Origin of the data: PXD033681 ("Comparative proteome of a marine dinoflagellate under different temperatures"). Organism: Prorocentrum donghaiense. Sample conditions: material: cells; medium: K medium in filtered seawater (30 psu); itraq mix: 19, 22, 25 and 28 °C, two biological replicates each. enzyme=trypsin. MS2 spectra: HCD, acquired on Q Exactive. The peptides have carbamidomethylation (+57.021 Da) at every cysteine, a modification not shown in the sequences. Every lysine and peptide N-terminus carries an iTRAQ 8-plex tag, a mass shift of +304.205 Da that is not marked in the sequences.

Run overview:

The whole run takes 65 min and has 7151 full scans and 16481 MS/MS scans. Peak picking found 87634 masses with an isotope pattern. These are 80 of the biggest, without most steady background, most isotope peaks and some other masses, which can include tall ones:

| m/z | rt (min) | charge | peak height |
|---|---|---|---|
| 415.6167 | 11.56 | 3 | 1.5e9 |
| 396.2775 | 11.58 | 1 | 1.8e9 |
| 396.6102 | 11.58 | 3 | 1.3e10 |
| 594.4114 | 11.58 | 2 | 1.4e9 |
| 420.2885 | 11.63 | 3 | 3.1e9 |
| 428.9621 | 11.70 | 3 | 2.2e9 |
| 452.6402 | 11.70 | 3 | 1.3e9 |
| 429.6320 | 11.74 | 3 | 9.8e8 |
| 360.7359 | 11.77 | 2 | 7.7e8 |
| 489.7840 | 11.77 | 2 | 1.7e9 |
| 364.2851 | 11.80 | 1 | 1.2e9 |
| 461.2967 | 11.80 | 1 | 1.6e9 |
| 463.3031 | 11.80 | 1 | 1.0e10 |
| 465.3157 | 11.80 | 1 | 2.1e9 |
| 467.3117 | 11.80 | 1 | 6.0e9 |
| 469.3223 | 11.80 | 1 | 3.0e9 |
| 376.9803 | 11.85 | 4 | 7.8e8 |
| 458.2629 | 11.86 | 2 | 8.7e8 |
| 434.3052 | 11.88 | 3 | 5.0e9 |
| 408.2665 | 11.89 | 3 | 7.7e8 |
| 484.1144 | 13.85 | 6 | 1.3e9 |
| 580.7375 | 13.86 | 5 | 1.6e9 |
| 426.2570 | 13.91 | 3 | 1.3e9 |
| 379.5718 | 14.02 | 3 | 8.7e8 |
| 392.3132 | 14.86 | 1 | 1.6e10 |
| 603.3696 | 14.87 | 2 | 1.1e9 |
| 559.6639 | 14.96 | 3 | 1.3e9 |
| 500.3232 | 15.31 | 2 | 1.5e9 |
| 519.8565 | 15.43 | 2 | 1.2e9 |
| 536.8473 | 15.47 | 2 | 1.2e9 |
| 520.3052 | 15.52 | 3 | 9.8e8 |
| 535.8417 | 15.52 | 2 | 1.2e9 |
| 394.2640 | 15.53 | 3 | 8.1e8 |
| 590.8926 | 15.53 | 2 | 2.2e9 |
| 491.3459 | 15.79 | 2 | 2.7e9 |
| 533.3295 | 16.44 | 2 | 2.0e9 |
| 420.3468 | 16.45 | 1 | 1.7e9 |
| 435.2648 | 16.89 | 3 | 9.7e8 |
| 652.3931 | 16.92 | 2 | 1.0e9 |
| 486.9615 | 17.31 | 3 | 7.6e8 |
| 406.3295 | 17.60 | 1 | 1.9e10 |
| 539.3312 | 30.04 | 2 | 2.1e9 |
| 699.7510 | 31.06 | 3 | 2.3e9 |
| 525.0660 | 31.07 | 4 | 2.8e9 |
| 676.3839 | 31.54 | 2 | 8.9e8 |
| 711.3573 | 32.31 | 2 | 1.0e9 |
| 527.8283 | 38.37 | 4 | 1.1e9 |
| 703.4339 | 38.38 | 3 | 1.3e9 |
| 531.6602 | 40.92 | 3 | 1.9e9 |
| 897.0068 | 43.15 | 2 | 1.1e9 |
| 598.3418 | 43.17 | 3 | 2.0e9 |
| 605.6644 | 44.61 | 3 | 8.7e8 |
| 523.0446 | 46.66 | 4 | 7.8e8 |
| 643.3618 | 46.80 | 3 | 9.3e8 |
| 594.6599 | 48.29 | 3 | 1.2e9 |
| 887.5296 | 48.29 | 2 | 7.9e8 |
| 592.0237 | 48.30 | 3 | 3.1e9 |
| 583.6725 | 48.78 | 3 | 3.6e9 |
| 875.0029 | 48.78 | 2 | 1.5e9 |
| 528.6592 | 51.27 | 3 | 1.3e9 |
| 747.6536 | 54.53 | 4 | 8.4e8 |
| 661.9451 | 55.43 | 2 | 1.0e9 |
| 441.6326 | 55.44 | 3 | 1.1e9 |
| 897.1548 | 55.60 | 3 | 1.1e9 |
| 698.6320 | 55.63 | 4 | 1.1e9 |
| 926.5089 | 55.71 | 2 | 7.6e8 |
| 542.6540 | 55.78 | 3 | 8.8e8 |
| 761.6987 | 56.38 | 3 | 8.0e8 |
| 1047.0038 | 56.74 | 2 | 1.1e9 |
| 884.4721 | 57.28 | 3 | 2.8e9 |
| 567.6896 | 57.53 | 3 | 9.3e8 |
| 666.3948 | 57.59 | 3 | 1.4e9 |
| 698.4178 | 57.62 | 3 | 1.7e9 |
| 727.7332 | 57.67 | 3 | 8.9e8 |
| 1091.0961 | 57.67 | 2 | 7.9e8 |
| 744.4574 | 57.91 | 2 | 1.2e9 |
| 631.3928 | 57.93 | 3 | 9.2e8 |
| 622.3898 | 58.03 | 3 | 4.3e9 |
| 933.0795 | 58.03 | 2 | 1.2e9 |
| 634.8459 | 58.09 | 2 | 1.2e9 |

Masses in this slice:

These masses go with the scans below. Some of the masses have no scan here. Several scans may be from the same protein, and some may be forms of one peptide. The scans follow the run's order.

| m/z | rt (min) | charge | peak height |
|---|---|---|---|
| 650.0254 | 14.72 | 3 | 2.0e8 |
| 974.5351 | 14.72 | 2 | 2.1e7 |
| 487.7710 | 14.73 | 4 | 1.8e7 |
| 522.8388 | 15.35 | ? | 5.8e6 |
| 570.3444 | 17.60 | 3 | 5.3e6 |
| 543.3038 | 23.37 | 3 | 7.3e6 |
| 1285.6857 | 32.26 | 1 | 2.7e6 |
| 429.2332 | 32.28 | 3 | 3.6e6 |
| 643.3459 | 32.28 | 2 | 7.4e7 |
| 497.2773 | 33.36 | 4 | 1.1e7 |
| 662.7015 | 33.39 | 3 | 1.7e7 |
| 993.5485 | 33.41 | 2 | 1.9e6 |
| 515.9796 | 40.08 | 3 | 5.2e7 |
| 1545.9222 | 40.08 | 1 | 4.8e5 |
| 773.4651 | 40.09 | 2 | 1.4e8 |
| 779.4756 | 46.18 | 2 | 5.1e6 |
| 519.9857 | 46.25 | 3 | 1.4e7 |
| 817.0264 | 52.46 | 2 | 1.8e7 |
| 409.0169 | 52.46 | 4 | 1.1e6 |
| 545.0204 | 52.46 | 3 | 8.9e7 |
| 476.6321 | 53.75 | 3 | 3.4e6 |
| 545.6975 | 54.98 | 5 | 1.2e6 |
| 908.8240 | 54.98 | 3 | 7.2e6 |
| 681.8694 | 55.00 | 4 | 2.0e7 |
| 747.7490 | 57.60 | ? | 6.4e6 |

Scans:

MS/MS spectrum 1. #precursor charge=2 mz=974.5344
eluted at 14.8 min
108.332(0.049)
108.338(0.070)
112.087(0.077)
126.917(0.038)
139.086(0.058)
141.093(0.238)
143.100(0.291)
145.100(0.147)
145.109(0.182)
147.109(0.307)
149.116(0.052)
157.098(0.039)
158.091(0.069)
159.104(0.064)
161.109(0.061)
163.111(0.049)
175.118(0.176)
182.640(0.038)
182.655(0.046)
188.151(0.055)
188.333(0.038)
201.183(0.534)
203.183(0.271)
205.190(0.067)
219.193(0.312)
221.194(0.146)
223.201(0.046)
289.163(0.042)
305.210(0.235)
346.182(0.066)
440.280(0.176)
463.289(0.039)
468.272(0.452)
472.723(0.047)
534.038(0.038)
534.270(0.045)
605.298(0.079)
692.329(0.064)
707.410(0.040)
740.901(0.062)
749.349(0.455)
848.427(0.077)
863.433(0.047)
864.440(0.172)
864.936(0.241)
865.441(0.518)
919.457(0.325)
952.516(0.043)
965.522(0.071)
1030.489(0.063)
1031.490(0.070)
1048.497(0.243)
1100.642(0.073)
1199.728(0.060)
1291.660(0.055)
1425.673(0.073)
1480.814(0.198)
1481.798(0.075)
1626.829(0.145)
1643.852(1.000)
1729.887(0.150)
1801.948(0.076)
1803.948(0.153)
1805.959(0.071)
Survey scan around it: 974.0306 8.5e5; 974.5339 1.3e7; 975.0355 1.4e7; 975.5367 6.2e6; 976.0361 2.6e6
Assignments:
112.087: immonium R-NH3
158.091: y1-NH3
175.118: y1
289.163: y3
305.210: intact tag
346.182: y4
440.280: a1
468.272: b1
605.298: y7
692.329: y8
740.901: y13^2
749.349: y9
848.427: y10
919.457: y11
965.522: prec-H2O^2
1030.489: y12-H2O
1031.490: y12-H2O+i
1048.497: y12
1100.642: b4
1199.728: b5
1480.814: y13
Shortlist:
1) YKEAVGSATSGGGR [0.99]

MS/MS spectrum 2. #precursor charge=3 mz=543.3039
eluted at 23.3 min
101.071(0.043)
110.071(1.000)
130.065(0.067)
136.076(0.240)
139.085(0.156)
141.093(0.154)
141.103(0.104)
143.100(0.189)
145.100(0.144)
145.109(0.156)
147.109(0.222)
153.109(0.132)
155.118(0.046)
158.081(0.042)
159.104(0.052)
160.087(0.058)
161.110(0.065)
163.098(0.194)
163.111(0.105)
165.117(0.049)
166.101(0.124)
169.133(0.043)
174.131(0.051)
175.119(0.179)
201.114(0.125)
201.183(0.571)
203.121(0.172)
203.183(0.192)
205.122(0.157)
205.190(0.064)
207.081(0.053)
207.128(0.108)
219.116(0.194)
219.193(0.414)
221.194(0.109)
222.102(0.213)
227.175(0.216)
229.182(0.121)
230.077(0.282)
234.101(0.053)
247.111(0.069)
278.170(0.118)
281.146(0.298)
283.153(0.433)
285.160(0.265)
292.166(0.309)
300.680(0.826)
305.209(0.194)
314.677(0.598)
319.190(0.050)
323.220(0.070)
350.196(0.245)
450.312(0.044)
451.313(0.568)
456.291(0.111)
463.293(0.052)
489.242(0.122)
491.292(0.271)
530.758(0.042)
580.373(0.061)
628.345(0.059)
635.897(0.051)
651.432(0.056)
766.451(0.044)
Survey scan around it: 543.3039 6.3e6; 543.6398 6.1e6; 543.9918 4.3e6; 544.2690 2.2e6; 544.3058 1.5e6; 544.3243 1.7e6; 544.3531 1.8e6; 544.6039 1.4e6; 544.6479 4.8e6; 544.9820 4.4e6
Assignments:
110.071: immonium H
136.076: immonium Y
305.209: intact tag
314.677: b2^2
350.196: b3^2
451.313: y1
463.293: a1
489.242: b5^2
491.292: b1
530.758: b6-H2O^2
628.345: b2
651.432: y3
766.451: y4
Shortlist:
1) WHAYDTVK [0.65]

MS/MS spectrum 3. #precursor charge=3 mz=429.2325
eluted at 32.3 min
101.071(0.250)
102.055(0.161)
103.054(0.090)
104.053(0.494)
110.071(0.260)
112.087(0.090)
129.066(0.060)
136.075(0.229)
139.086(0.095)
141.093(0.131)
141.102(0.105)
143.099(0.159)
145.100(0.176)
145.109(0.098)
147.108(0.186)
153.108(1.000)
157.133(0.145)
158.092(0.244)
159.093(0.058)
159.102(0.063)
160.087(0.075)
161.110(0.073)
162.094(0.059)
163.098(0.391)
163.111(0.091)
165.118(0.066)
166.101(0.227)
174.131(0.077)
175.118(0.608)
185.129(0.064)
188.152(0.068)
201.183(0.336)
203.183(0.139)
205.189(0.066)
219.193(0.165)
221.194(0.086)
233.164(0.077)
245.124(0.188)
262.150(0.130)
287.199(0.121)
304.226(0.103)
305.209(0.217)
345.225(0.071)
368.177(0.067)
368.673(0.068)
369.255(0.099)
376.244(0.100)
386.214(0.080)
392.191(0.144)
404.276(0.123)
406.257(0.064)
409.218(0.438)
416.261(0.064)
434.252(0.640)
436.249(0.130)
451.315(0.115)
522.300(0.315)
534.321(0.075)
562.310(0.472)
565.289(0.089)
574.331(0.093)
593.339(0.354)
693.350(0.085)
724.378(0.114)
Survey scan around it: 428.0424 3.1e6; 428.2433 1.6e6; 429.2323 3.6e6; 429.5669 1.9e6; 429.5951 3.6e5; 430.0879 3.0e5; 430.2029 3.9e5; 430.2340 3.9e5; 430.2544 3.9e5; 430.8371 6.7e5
Assignments:
101.071: immonium Q
102.055: immonium E
104.053: immonium M
112.087: immonium R-NH3
158.092: y1-NH3
175.118: y1
245.124: y2-NH3
262.150: y2
305.209: intact tag
392.191: y3-NH3
406.257: a1
409.218: y3
434.252: b1
522.300: y4
534.321: a2
562.310: b2
593.339: y5
693.350: b3
724.378: y6
Shortlist:
1) EQMAIFSR [0.99]

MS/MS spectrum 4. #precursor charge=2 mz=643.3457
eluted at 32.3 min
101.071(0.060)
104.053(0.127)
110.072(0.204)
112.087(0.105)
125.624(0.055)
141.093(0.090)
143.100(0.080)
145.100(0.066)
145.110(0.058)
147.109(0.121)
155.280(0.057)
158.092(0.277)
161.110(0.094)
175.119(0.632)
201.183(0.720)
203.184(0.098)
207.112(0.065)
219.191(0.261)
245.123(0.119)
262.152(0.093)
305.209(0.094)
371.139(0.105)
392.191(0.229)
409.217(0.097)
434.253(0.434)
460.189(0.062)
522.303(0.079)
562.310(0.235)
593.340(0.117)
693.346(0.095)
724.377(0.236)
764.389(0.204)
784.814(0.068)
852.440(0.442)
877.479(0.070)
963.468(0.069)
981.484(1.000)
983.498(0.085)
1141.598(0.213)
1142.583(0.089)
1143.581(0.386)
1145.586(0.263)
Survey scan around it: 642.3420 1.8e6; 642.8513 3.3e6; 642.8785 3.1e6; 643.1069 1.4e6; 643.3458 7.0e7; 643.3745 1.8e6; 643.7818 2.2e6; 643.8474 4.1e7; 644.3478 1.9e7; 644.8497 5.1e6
The same neutral mass as scan 3, in a different charge state and at about the same time. The peaks in common include scan 3's b2, b3, y1, y2, y3, y4, y5 and y6.
Assignments:
101.071: immonium Q
104.053: immonium M
112.087: immonium R-NH3
158.092: y1-NH3
175.119: y1
245.123: y2-NH3
262.152: y2
305.209: intact tag
392.191: y3-NH3
409.217: y3
434.253: b1
522.303: y4
562.310: b2
593.340: y5
693.346: b3
724.377: y6
764.389: b4
852.440: y7
877.479: b5
Shortlist:
1) EQMAIFSR [0.99]

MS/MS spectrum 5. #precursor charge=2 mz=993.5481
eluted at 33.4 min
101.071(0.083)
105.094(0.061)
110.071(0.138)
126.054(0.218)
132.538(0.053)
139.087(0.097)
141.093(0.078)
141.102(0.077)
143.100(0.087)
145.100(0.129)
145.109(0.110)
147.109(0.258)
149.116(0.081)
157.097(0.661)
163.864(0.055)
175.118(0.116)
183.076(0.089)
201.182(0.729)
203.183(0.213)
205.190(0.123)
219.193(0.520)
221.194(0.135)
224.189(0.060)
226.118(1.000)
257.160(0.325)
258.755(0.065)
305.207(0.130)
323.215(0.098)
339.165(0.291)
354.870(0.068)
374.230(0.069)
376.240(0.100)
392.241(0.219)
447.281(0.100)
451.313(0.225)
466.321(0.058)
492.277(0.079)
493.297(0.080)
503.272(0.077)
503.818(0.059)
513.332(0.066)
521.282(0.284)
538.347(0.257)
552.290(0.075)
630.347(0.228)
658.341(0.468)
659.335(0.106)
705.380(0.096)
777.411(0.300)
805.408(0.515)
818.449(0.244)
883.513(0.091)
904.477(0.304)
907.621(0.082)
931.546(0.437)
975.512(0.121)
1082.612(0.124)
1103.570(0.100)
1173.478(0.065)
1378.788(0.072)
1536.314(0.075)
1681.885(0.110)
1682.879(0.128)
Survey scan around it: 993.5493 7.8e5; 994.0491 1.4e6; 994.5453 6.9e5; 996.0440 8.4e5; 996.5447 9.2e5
Assignments:
101.071: immonium Q
110.071: immonium H
392.241: b1
451.313: y1
503.272: b2-H2O
521.282: b2
538.347: y2
552.290: b7^2
630.347: a3
658.341: b3
659.335: b9-H2O^2
777.411: a4
805.408: b4
883.513: y5
904.477: b5
975.512: b6
1082.612: y7
1103.570: b7
Shortlist:
1) SEHFVAQMTLSK [0.99]

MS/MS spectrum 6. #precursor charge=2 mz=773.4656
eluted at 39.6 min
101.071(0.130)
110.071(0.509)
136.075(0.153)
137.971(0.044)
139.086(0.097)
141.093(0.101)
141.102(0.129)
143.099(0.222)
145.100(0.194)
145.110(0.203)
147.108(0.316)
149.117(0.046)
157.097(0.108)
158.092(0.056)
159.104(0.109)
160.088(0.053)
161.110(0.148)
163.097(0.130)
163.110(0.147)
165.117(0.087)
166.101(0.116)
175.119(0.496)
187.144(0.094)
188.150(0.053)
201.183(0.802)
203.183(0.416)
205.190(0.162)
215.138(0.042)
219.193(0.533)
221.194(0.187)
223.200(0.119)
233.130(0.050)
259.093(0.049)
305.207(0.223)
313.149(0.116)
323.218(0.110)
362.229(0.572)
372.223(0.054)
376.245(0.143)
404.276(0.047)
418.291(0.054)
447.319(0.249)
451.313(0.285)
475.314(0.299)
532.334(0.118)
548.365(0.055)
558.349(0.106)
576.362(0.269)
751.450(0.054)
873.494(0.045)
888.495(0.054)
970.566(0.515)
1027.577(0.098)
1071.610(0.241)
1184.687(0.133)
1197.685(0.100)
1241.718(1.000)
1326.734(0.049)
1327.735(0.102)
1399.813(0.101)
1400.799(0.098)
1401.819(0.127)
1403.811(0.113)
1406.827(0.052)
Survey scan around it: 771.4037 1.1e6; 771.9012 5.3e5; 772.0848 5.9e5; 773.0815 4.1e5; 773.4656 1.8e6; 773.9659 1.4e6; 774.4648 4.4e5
Assignments:
101.071: immonium Q
158.092: y1-NH3
175.119: y1
313.149: internal PSQ
362.229: b1
372.223: y3-NH3
447.319: a2
475.314: b2
548.365: a3
558.349: b3-H2O
576.362: b3
873.494: y8
888.495: b6
970.566: y9
1071.610: y10
1184.687: y11
1241.718: b10-NH3
Shortlist:
1) GLTPSQIGVTLR [0.90]

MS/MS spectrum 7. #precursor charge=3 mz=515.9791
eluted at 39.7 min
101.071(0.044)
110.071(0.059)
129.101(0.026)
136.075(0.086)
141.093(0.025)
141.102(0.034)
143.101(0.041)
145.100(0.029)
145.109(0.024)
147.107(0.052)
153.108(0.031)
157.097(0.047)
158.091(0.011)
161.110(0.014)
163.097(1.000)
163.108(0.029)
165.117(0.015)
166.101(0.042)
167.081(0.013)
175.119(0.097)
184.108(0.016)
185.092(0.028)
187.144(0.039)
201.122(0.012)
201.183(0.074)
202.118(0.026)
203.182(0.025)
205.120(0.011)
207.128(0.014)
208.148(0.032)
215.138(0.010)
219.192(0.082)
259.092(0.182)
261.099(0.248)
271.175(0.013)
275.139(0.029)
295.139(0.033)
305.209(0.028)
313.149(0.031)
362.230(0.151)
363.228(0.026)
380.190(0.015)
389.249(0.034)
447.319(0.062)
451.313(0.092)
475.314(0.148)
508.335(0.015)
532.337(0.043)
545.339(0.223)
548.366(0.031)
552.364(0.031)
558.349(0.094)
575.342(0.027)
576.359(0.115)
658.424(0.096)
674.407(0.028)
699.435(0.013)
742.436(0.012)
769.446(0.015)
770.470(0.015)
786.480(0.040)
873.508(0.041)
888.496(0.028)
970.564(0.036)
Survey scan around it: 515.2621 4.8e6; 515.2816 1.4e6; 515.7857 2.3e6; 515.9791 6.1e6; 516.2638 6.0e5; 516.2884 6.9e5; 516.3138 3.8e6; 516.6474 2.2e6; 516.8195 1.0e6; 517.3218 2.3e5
The same neutral mass as scan 6, in a different charge state and at about the same time. Shared peaks include that scan's b1, b2, b3, b6, y1, y8 and y9.
Assignments:
101.071: immonium Q
158.091: y1-NH3
175.119: y1
271.175: y2-NH3
295.139: internal PSQ-H2O
305.209: intact tag
313.149: internal PSQ
362.230: b1
389.249: y3
447.319: a2
475.314: b2
545.339: y5
548.366: a3
558.349: b3-H2O
576.359: b3
658.424: y6
742.436: b5-H2O
769.446: y7-NH3
786.480: y7
873.508: y8
888.496: b6
970.564: y9
Shortlist:
1) GLTPSQIGVTLR [0.99]

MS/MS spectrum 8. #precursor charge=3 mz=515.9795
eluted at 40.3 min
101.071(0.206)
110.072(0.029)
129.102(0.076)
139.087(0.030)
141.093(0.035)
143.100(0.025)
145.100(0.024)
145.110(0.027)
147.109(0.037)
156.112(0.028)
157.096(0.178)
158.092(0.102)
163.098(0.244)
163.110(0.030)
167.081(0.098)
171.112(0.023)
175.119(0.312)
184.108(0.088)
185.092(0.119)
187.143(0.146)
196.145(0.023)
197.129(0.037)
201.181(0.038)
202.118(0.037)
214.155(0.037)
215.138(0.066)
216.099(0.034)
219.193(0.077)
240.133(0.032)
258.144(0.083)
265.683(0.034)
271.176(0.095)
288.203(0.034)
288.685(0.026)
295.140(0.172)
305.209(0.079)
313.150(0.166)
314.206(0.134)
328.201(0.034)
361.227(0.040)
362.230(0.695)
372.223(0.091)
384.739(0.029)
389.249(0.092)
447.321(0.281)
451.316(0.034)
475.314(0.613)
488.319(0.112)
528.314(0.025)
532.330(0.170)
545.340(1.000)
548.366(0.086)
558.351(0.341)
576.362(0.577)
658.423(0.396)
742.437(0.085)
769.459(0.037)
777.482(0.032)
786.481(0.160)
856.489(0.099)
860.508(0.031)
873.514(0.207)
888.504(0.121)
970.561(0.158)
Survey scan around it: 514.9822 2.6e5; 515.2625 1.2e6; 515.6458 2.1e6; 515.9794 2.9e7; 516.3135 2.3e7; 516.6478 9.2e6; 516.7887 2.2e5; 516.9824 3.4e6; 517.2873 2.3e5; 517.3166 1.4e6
The same neutral mass as scan 6, at another charge. Shared peaks include that scan's b1, b2, b3, b6, y1, y8 and y9.
Assignments:
101.071: immonium Q
129.102: internal GV-CO
157.096: internal GV
158.092: y1-NH3
167.081: internal PS-H2O
171.112: internal IG
175.119: y1
185.092: internal PS
187.143: internal LT-CO
197.129: internal LT-H2O
215.138: internal LT
216.099: internal SQ
240.133: internal GVT-H2O
258.144: internal GVT
271.176: y2-NH3
288.203: y2
295.140: internal PSQ-H2O
313.150: internal PSQ
314.206: internal VTL
362.230: b1
372.223: y3-NH3
384.739: y7-H2O^2
389.249: y3
447.321: a2
475.314: b2
488.319: y4
528.314: y5-NH3
545.340: y5
548.366: a3
558.351: b3-H2O
576.362: b3
658.423: y6
742.437: b5-H2O
769.459: y7-NH3
786.481: y7
856.489: y8-NH3
860.508: a6
873.514: y8
888.504: b6
970.561: y9
Shortlist:
1) GLTPSQIGVTLR [0.99]

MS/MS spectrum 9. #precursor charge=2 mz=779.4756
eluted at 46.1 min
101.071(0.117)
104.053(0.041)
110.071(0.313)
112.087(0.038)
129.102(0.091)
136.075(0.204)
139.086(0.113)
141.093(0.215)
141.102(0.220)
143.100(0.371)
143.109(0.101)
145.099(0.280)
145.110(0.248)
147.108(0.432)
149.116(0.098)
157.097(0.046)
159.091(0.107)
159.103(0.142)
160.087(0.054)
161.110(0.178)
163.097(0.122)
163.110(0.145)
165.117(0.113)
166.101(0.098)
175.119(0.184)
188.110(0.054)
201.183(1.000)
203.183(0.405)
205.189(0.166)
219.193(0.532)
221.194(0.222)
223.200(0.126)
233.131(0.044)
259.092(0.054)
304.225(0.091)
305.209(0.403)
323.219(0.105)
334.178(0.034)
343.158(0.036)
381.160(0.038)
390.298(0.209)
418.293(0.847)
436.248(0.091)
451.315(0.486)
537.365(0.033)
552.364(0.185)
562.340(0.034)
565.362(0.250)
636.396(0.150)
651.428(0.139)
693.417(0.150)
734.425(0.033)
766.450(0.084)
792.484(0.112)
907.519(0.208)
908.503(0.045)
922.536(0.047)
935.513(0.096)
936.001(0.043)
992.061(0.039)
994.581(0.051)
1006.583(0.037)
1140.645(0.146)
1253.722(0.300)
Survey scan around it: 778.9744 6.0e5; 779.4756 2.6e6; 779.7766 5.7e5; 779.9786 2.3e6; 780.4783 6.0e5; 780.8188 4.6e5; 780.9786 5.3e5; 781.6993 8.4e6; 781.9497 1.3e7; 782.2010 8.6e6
Assignments:
305.209: intact tag
343.158: internal AGVD
390.298: a1
418.293: b1
451.315: y1
537.365: a2
552.364: y2
565.362: b2
636.396: b3
651.428: y3
693.417: b4
766.450: y4
792.484: b5
907.519: b6
922.536: y6
1006.583: b7
1140.645: y8
Shortlist:
1) IFAGVDVTK [0.99]

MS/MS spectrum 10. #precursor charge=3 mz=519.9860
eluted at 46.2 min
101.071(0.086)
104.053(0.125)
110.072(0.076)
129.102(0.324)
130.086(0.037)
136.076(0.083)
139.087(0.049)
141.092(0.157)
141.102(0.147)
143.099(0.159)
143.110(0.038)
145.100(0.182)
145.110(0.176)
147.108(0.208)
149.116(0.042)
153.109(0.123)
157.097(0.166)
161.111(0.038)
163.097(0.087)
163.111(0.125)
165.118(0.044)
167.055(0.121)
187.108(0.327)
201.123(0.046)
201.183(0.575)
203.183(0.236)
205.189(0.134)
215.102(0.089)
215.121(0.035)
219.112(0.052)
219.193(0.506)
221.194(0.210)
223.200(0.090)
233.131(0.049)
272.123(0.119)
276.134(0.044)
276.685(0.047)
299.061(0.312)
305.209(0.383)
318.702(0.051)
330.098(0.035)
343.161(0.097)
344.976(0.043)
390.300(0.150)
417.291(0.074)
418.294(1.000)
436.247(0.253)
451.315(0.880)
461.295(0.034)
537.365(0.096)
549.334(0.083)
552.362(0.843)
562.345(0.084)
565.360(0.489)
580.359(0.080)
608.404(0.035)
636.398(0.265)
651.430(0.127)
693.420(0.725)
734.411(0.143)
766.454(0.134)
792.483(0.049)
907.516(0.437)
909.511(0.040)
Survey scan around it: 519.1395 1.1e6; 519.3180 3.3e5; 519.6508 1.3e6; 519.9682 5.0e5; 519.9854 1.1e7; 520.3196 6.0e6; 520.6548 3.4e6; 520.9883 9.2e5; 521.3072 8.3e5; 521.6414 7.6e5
The same neutral mass as scan 9, at another charge and at about the same time. Recurring here: scan 9's b3, b4, b5, b6, y1, y2, y3 and y4.
Assignments:
129.102: internal GV-CO
157.097: internal GV
187.108: internal VD-CO
201.123: internal VT
215.102: internal VD
219.112: internal FA
272.123: internal GVD
276.134: internal FAG
276.685: y2^2
305.209: intact tag
343.161: internal AGVD
390.300: a1
418.294: b1
451.315: y1
537.365: a2
552.362: y2
565.360: b2
608.404: a3
636.398: b3
651.430: y3
693.420: b4
766.454: y4
792.483: b5
907.516: b6
Shortlist:
1) IFAGVDVTK [0.99]

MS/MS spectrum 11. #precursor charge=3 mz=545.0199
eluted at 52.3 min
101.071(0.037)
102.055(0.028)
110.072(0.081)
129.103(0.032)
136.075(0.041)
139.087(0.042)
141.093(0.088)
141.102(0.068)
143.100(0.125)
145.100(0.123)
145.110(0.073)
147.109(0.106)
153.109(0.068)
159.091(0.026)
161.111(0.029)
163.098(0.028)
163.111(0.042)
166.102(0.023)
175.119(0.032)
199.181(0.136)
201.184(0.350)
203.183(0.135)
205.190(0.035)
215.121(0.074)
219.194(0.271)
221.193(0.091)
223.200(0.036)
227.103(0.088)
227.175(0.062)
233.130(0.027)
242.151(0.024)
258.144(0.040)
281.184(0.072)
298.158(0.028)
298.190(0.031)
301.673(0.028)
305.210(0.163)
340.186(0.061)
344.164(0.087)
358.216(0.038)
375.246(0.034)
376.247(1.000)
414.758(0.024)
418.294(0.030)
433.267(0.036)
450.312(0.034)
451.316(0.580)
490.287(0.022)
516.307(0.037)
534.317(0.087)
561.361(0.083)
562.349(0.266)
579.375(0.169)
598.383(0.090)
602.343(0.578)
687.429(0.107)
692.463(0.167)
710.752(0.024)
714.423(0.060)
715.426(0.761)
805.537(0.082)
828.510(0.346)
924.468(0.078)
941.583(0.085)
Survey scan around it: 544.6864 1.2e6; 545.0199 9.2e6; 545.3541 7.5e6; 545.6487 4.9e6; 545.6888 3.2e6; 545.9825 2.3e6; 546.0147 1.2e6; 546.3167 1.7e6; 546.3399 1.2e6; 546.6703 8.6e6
Assignments:
101.071: immonium Q
102.055: immonium E
199.181: internal LI-CO
227.103: internal PE
227.175: internal LI
242.151: internal LQ
305.210: intact tag
340.186: internal PEL
376.247: b1
451.316: y1
561.361: y2-H2O
562.349: y2-NH3
579.375: y2
602.343: b3
687.429: a4
692.463: y3
715.426: b4
805.537: y4
828.510: b5
941.583: b6
Shortlist:
1) APELILLQK [0.99]

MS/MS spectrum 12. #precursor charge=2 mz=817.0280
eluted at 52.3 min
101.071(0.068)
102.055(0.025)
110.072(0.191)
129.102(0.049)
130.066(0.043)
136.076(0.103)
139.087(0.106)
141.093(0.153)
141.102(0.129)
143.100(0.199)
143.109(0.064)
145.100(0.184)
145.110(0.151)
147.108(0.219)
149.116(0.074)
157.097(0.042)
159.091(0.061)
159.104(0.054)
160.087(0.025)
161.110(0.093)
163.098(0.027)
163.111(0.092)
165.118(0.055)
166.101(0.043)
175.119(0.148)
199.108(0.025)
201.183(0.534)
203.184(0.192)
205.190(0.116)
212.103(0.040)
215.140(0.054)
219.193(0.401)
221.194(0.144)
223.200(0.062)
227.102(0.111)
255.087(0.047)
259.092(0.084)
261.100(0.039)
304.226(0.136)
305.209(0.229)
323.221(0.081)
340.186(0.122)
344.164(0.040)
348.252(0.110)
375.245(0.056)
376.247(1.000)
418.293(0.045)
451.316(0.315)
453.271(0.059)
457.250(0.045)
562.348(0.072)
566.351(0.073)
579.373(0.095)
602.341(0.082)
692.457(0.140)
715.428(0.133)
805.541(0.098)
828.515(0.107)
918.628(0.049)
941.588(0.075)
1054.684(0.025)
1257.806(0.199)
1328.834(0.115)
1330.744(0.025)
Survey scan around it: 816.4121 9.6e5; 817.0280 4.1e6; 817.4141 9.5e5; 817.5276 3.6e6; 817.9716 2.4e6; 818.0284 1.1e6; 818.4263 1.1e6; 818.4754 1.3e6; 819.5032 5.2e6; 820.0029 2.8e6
The same neutral mass as scan 11, at another charge and at about the same time. Shared peaks include scan 11's b3, b4, b5, b6, y1, y2, y3 and y4.
Assignments:
101.071: immonium Q
102.055: immonium E
305.209: intact tag
340.186: internal PEL
348.252: a1
376.247: b1
451.316: y1
453.271: internal PELI
562.348: y2-NH3
566.351: internal PELIL
579.373: y2
602.341: b3
692.457: y3
715.428: b4
805.541: y4
828.515: b5
918.628: y5
941.588: b6
1054.684: b7
1257.806: y8
Shortlist:
1) APELILLQK [0.99]

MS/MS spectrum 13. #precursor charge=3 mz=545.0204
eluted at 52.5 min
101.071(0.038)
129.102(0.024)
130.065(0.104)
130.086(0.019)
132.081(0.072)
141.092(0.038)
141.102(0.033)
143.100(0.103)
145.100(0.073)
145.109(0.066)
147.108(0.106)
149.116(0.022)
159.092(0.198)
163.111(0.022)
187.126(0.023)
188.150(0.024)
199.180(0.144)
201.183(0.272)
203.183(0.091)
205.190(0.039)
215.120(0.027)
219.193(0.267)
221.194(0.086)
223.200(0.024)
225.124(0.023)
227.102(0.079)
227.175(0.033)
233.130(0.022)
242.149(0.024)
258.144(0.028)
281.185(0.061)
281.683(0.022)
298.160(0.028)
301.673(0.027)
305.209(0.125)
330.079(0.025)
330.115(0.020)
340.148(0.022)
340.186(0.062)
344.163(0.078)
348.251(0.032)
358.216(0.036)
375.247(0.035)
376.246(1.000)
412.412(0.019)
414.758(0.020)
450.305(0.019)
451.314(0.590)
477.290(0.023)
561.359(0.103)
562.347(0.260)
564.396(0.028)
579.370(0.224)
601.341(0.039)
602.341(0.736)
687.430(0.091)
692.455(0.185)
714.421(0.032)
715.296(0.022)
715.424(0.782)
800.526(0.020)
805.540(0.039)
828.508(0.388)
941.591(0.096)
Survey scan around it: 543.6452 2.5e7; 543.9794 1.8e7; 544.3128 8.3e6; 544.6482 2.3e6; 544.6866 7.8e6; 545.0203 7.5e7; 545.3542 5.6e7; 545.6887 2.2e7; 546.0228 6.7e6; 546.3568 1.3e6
Same precursor as scan 11 and at about the same time. Shared peaks include that scan's b3, b4, b5, b6, y1, y2, y3 and y4.
Assignments:
101.071: immonium Q
199.180: internal LI-CO
227.102: internal PE
227.175: internal LI
242.149: internal LQ
305.209: intact tag
340.186: internal PEL
348.251: a1
376.246: b1
451.314: y1
561.359: y2-H2O
562.347: y2-NH3
579.370: y2
602.341: b3
687.430: a4
692.455: y3
715.424: b4
805.540: y4
828.508: b5
941.591: b6
Shortlist:
1) APELILLQK [0.99]

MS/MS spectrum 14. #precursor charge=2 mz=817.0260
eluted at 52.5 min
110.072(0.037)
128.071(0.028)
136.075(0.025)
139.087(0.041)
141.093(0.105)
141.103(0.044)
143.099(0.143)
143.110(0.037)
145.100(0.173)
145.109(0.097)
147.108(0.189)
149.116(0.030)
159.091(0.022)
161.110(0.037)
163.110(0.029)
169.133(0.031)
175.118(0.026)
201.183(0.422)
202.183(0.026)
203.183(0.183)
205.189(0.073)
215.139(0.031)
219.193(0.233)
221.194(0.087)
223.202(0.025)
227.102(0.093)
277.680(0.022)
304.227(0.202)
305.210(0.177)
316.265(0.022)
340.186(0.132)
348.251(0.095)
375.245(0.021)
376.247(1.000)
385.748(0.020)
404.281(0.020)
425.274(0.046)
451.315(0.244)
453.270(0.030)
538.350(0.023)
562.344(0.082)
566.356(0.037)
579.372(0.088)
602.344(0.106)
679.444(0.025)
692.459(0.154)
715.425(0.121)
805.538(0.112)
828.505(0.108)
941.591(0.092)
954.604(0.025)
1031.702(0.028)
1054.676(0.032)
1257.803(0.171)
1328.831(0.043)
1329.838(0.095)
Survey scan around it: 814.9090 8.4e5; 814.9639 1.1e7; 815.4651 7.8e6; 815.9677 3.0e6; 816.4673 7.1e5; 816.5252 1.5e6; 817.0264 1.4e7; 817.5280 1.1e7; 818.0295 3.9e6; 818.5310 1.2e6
The same neutral mass as scan 11, in a different charge state and at about the same time. The peaks in common include that scan's b3, b4, b5, b6, y1, y2, y3 and y4.
Assignments:
227.102: internal PE
305.210: intact tag
340.186: internal PEL
348.251: a1
376.247: b1
451.315: y1
453.270: internal PELI
562.344: y2-NH3
579.372: y2
602.344: b3
692.459: y3
715.425: b4
805.538: y4
828.505: b5
941.591: b6
1031.702: y6
1054.676: b7
1257.803: y8
Shortlist:
1) APELILLQK [0.99]

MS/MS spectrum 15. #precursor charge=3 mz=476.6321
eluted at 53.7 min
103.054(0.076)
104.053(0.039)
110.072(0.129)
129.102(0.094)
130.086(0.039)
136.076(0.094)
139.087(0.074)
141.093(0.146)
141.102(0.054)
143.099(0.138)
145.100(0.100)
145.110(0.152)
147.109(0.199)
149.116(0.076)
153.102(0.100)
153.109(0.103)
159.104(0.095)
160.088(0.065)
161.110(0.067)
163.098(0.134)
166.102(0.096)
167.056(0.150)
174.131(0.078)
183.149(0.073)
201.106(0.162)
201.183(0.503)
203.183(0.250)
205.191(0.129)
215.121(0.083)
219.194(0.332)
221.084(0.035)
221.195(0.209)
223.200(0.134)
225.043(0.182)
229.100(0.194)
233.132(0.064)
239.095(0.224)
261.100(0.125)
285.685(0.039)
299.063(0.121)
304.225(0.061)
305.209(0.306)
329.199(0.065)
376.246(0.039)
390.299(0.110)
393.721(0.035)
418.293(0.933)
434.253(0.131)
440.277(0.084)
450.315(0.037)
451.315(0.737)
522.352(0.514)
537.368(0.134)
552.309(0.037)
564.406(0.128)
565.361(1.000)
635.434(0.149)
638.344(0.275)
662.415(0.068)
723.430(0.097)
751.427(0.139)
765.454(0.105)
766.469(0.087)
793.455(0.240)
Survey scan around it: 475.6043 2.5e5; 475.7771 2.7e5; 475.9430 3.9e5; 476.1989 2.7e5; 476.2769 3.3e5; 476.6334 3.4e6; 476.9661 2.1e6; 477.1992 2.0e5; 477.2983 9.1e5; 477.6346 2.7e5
Assignments:
104.053: immonium M
305.209: intact tag
390.299: a1
418.293: b1
451.315: y1
522.352: y2
537.368: a2
565.361: b2
635.434: y3
662.415: b3
765.454: a4
766.469: y4
793.455: b4
Shortlist:
1) LFPMIAK [0.99]

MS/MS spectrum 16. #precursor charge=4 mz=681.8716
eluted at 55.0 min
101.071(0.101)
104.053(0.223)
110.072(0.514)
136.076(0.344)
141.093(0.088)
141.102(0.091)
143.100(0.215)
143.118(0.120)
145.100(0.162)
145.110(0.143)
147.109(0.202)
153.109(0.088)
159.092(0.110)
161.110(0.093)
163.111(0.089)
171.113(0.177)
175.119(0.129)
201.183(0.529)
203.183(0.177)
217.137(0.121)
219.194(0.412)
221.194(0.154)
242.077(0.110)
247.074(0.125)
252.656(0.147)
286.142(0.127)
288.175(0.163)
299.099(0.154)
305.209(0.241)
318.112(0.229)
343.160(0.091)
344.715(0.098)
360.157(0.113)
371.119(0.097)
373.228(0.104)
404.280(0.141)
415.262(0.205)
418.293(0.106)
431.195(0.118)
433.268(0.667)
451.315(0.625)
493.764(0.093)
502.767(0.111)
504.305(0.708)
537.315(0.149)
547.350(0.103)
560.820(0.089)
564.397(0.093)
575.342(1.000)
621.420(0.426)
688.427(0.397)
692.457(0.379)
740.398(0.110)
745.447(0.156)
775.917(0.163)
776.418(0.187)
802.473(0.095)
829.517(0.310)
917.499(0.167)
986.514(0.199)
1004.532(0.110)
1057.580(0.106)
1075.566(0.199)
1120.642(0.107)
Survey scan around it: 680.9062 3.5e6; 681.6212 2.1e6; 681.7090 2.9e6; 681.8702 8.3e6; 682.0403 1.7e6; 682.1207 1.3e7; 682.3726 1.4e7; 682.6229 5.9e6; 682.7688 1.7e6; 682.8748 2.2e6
Assignments:
175.119: y1
305.209: intact tag
415.262: b2-H2O
433.268: b2
504.305: b3
547.350: a4
575.342: b4
688.427: b5
745.447: b6
802.473: b7
1075.566: y25^2
Shortlist:
1) GAAALGGGGGSGEAARRLGAAAAGPAVAR [0.90]

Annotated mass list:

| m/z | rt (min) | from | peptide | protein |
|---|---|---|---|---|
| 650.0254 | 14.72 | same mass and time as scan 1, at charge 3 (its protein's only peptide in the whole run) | YKEAVGSATSGGGR | Homoserine dehydrogenase (A0ABN9VRR8) (rests on one peptide) |
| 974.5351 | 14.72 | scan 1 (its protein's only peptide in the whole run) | YKEAVGSATSGGGR | Homoserine dehydrogenase (A0ABN9VRR8) (rests on one peptide) |
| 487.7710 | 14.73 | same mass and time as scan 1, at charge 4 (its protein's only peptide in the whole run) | YKEAVGSATSGGGR | Homoserine dehydrogenase (A0ABN9VRR8) (rests on one peptide) |
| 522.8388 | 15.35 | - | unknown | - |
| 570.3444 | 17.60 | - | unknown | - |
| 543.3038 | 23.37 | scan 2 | WHAYDTVK (uncertain) | FAD-dependent oxidoreductase 2 FAD-binding domain-containing protein (A0ABN9XPX0), if the peptide is right |
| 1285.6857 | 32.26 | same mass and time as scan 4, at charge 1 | EQMAIFSR | EF-hand domain-containing protein (A0ABN9XSQ8) |
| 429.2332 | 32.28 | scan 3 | EQMAIFSR | EF-hand domain-containing protein (A0ABN9XSQ8) |
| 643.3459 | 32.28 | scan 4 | EQMAIFSR | EF-hand domain-containing protein (A0ABN9XSQ8) |
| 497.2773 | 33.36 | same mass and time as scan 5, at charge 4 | SEHFVAQMTLSK | EF-hand domain-containing protein (A0ABN9XSQ8) |
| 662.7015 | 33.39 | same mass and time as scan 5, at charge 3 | SEHFVAQMTLSK | EF-hand domain-containing protein (A0ABN9XSQ8) |
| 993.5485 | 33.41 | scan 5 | SEHFVAQMTLSK | EF-hand domain-containing protein (A0ABN9XSQ8) |
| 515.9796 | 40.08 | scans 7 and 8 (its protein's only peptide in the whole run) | GLTPSQIGVTLR | Small ribosomal subunit protein uS15 N-terminal domain-containing protein (A0ABN9TA35) (rests on one peptide) |
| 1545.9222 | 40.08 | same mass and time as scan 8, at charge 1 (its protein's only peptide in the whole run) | GLTPSQIGVTLR | Small ribosomal subunit protein uS15 N-terminal domain-containing protein (A0ABN9TA35) (rests on one peptide) |
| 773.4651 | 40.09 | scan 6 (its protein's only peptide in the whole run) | GLTPSQIGVTLR | Small ribosomal subunit protein uS15 N-terminal domain-containing protein (A0ABN9TA35) (rests on one peptide) |
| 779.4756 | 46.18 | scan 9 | IFAGVDVTK | FAD-dependent oxidoreductase 2 FAD-binding domain-containing protein (A0ABN9XPX0) |
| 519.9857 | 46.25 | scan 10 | IFAGVDVTK | FAD-dependent oxidoreductase 2 FAD-binding domain-containing protein (A0ABN9XPX0) |
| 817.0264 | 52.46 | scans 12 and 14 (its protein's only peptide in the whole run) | APELILLQK | Protein kinase domain-containing protein (A0ABN9YFA2) (rests on one peptide) |
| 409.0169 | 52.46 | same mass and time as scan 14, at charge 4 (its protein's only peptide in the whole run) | APELILLQK | Protein kinase domain-containing protein (A0ABN9YFA2) (rests on one peptide) |
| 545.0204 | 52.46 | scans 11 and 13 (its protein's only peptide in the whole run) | APELILLQK | Protein kinase domain-containing protein (A0ABN9YFA2) (rests on one peptide) |
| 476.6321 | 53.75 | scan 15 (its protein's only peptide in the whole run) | LFPMIAK | Polyadenylate-binding protein (A0ABN9VCB6) (rests on one peptide) |
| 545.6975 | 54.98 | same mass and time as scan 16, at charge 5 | GAAALGGGGGSGEAARRLGAAAAGPAVAR | - |
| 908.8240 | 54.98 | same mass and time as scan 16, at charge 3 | GAAALGGGGGSGEAARRLGAAAAGPAVAR | - |
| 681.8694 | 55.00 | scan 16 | GAAALGGGGGSGEAARRLGAAAAGPAVAR | - |
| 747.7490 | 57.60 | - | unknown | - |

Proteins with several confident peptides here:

- Scans 3, 4 and 5: 2 peptides of EF-hand domain-containing protein (PCOR1329_LOCUS78505, A0ABN9XSQ8, Prorocentrum cordatum). These scans cover residues 57-76 of its 280 residues.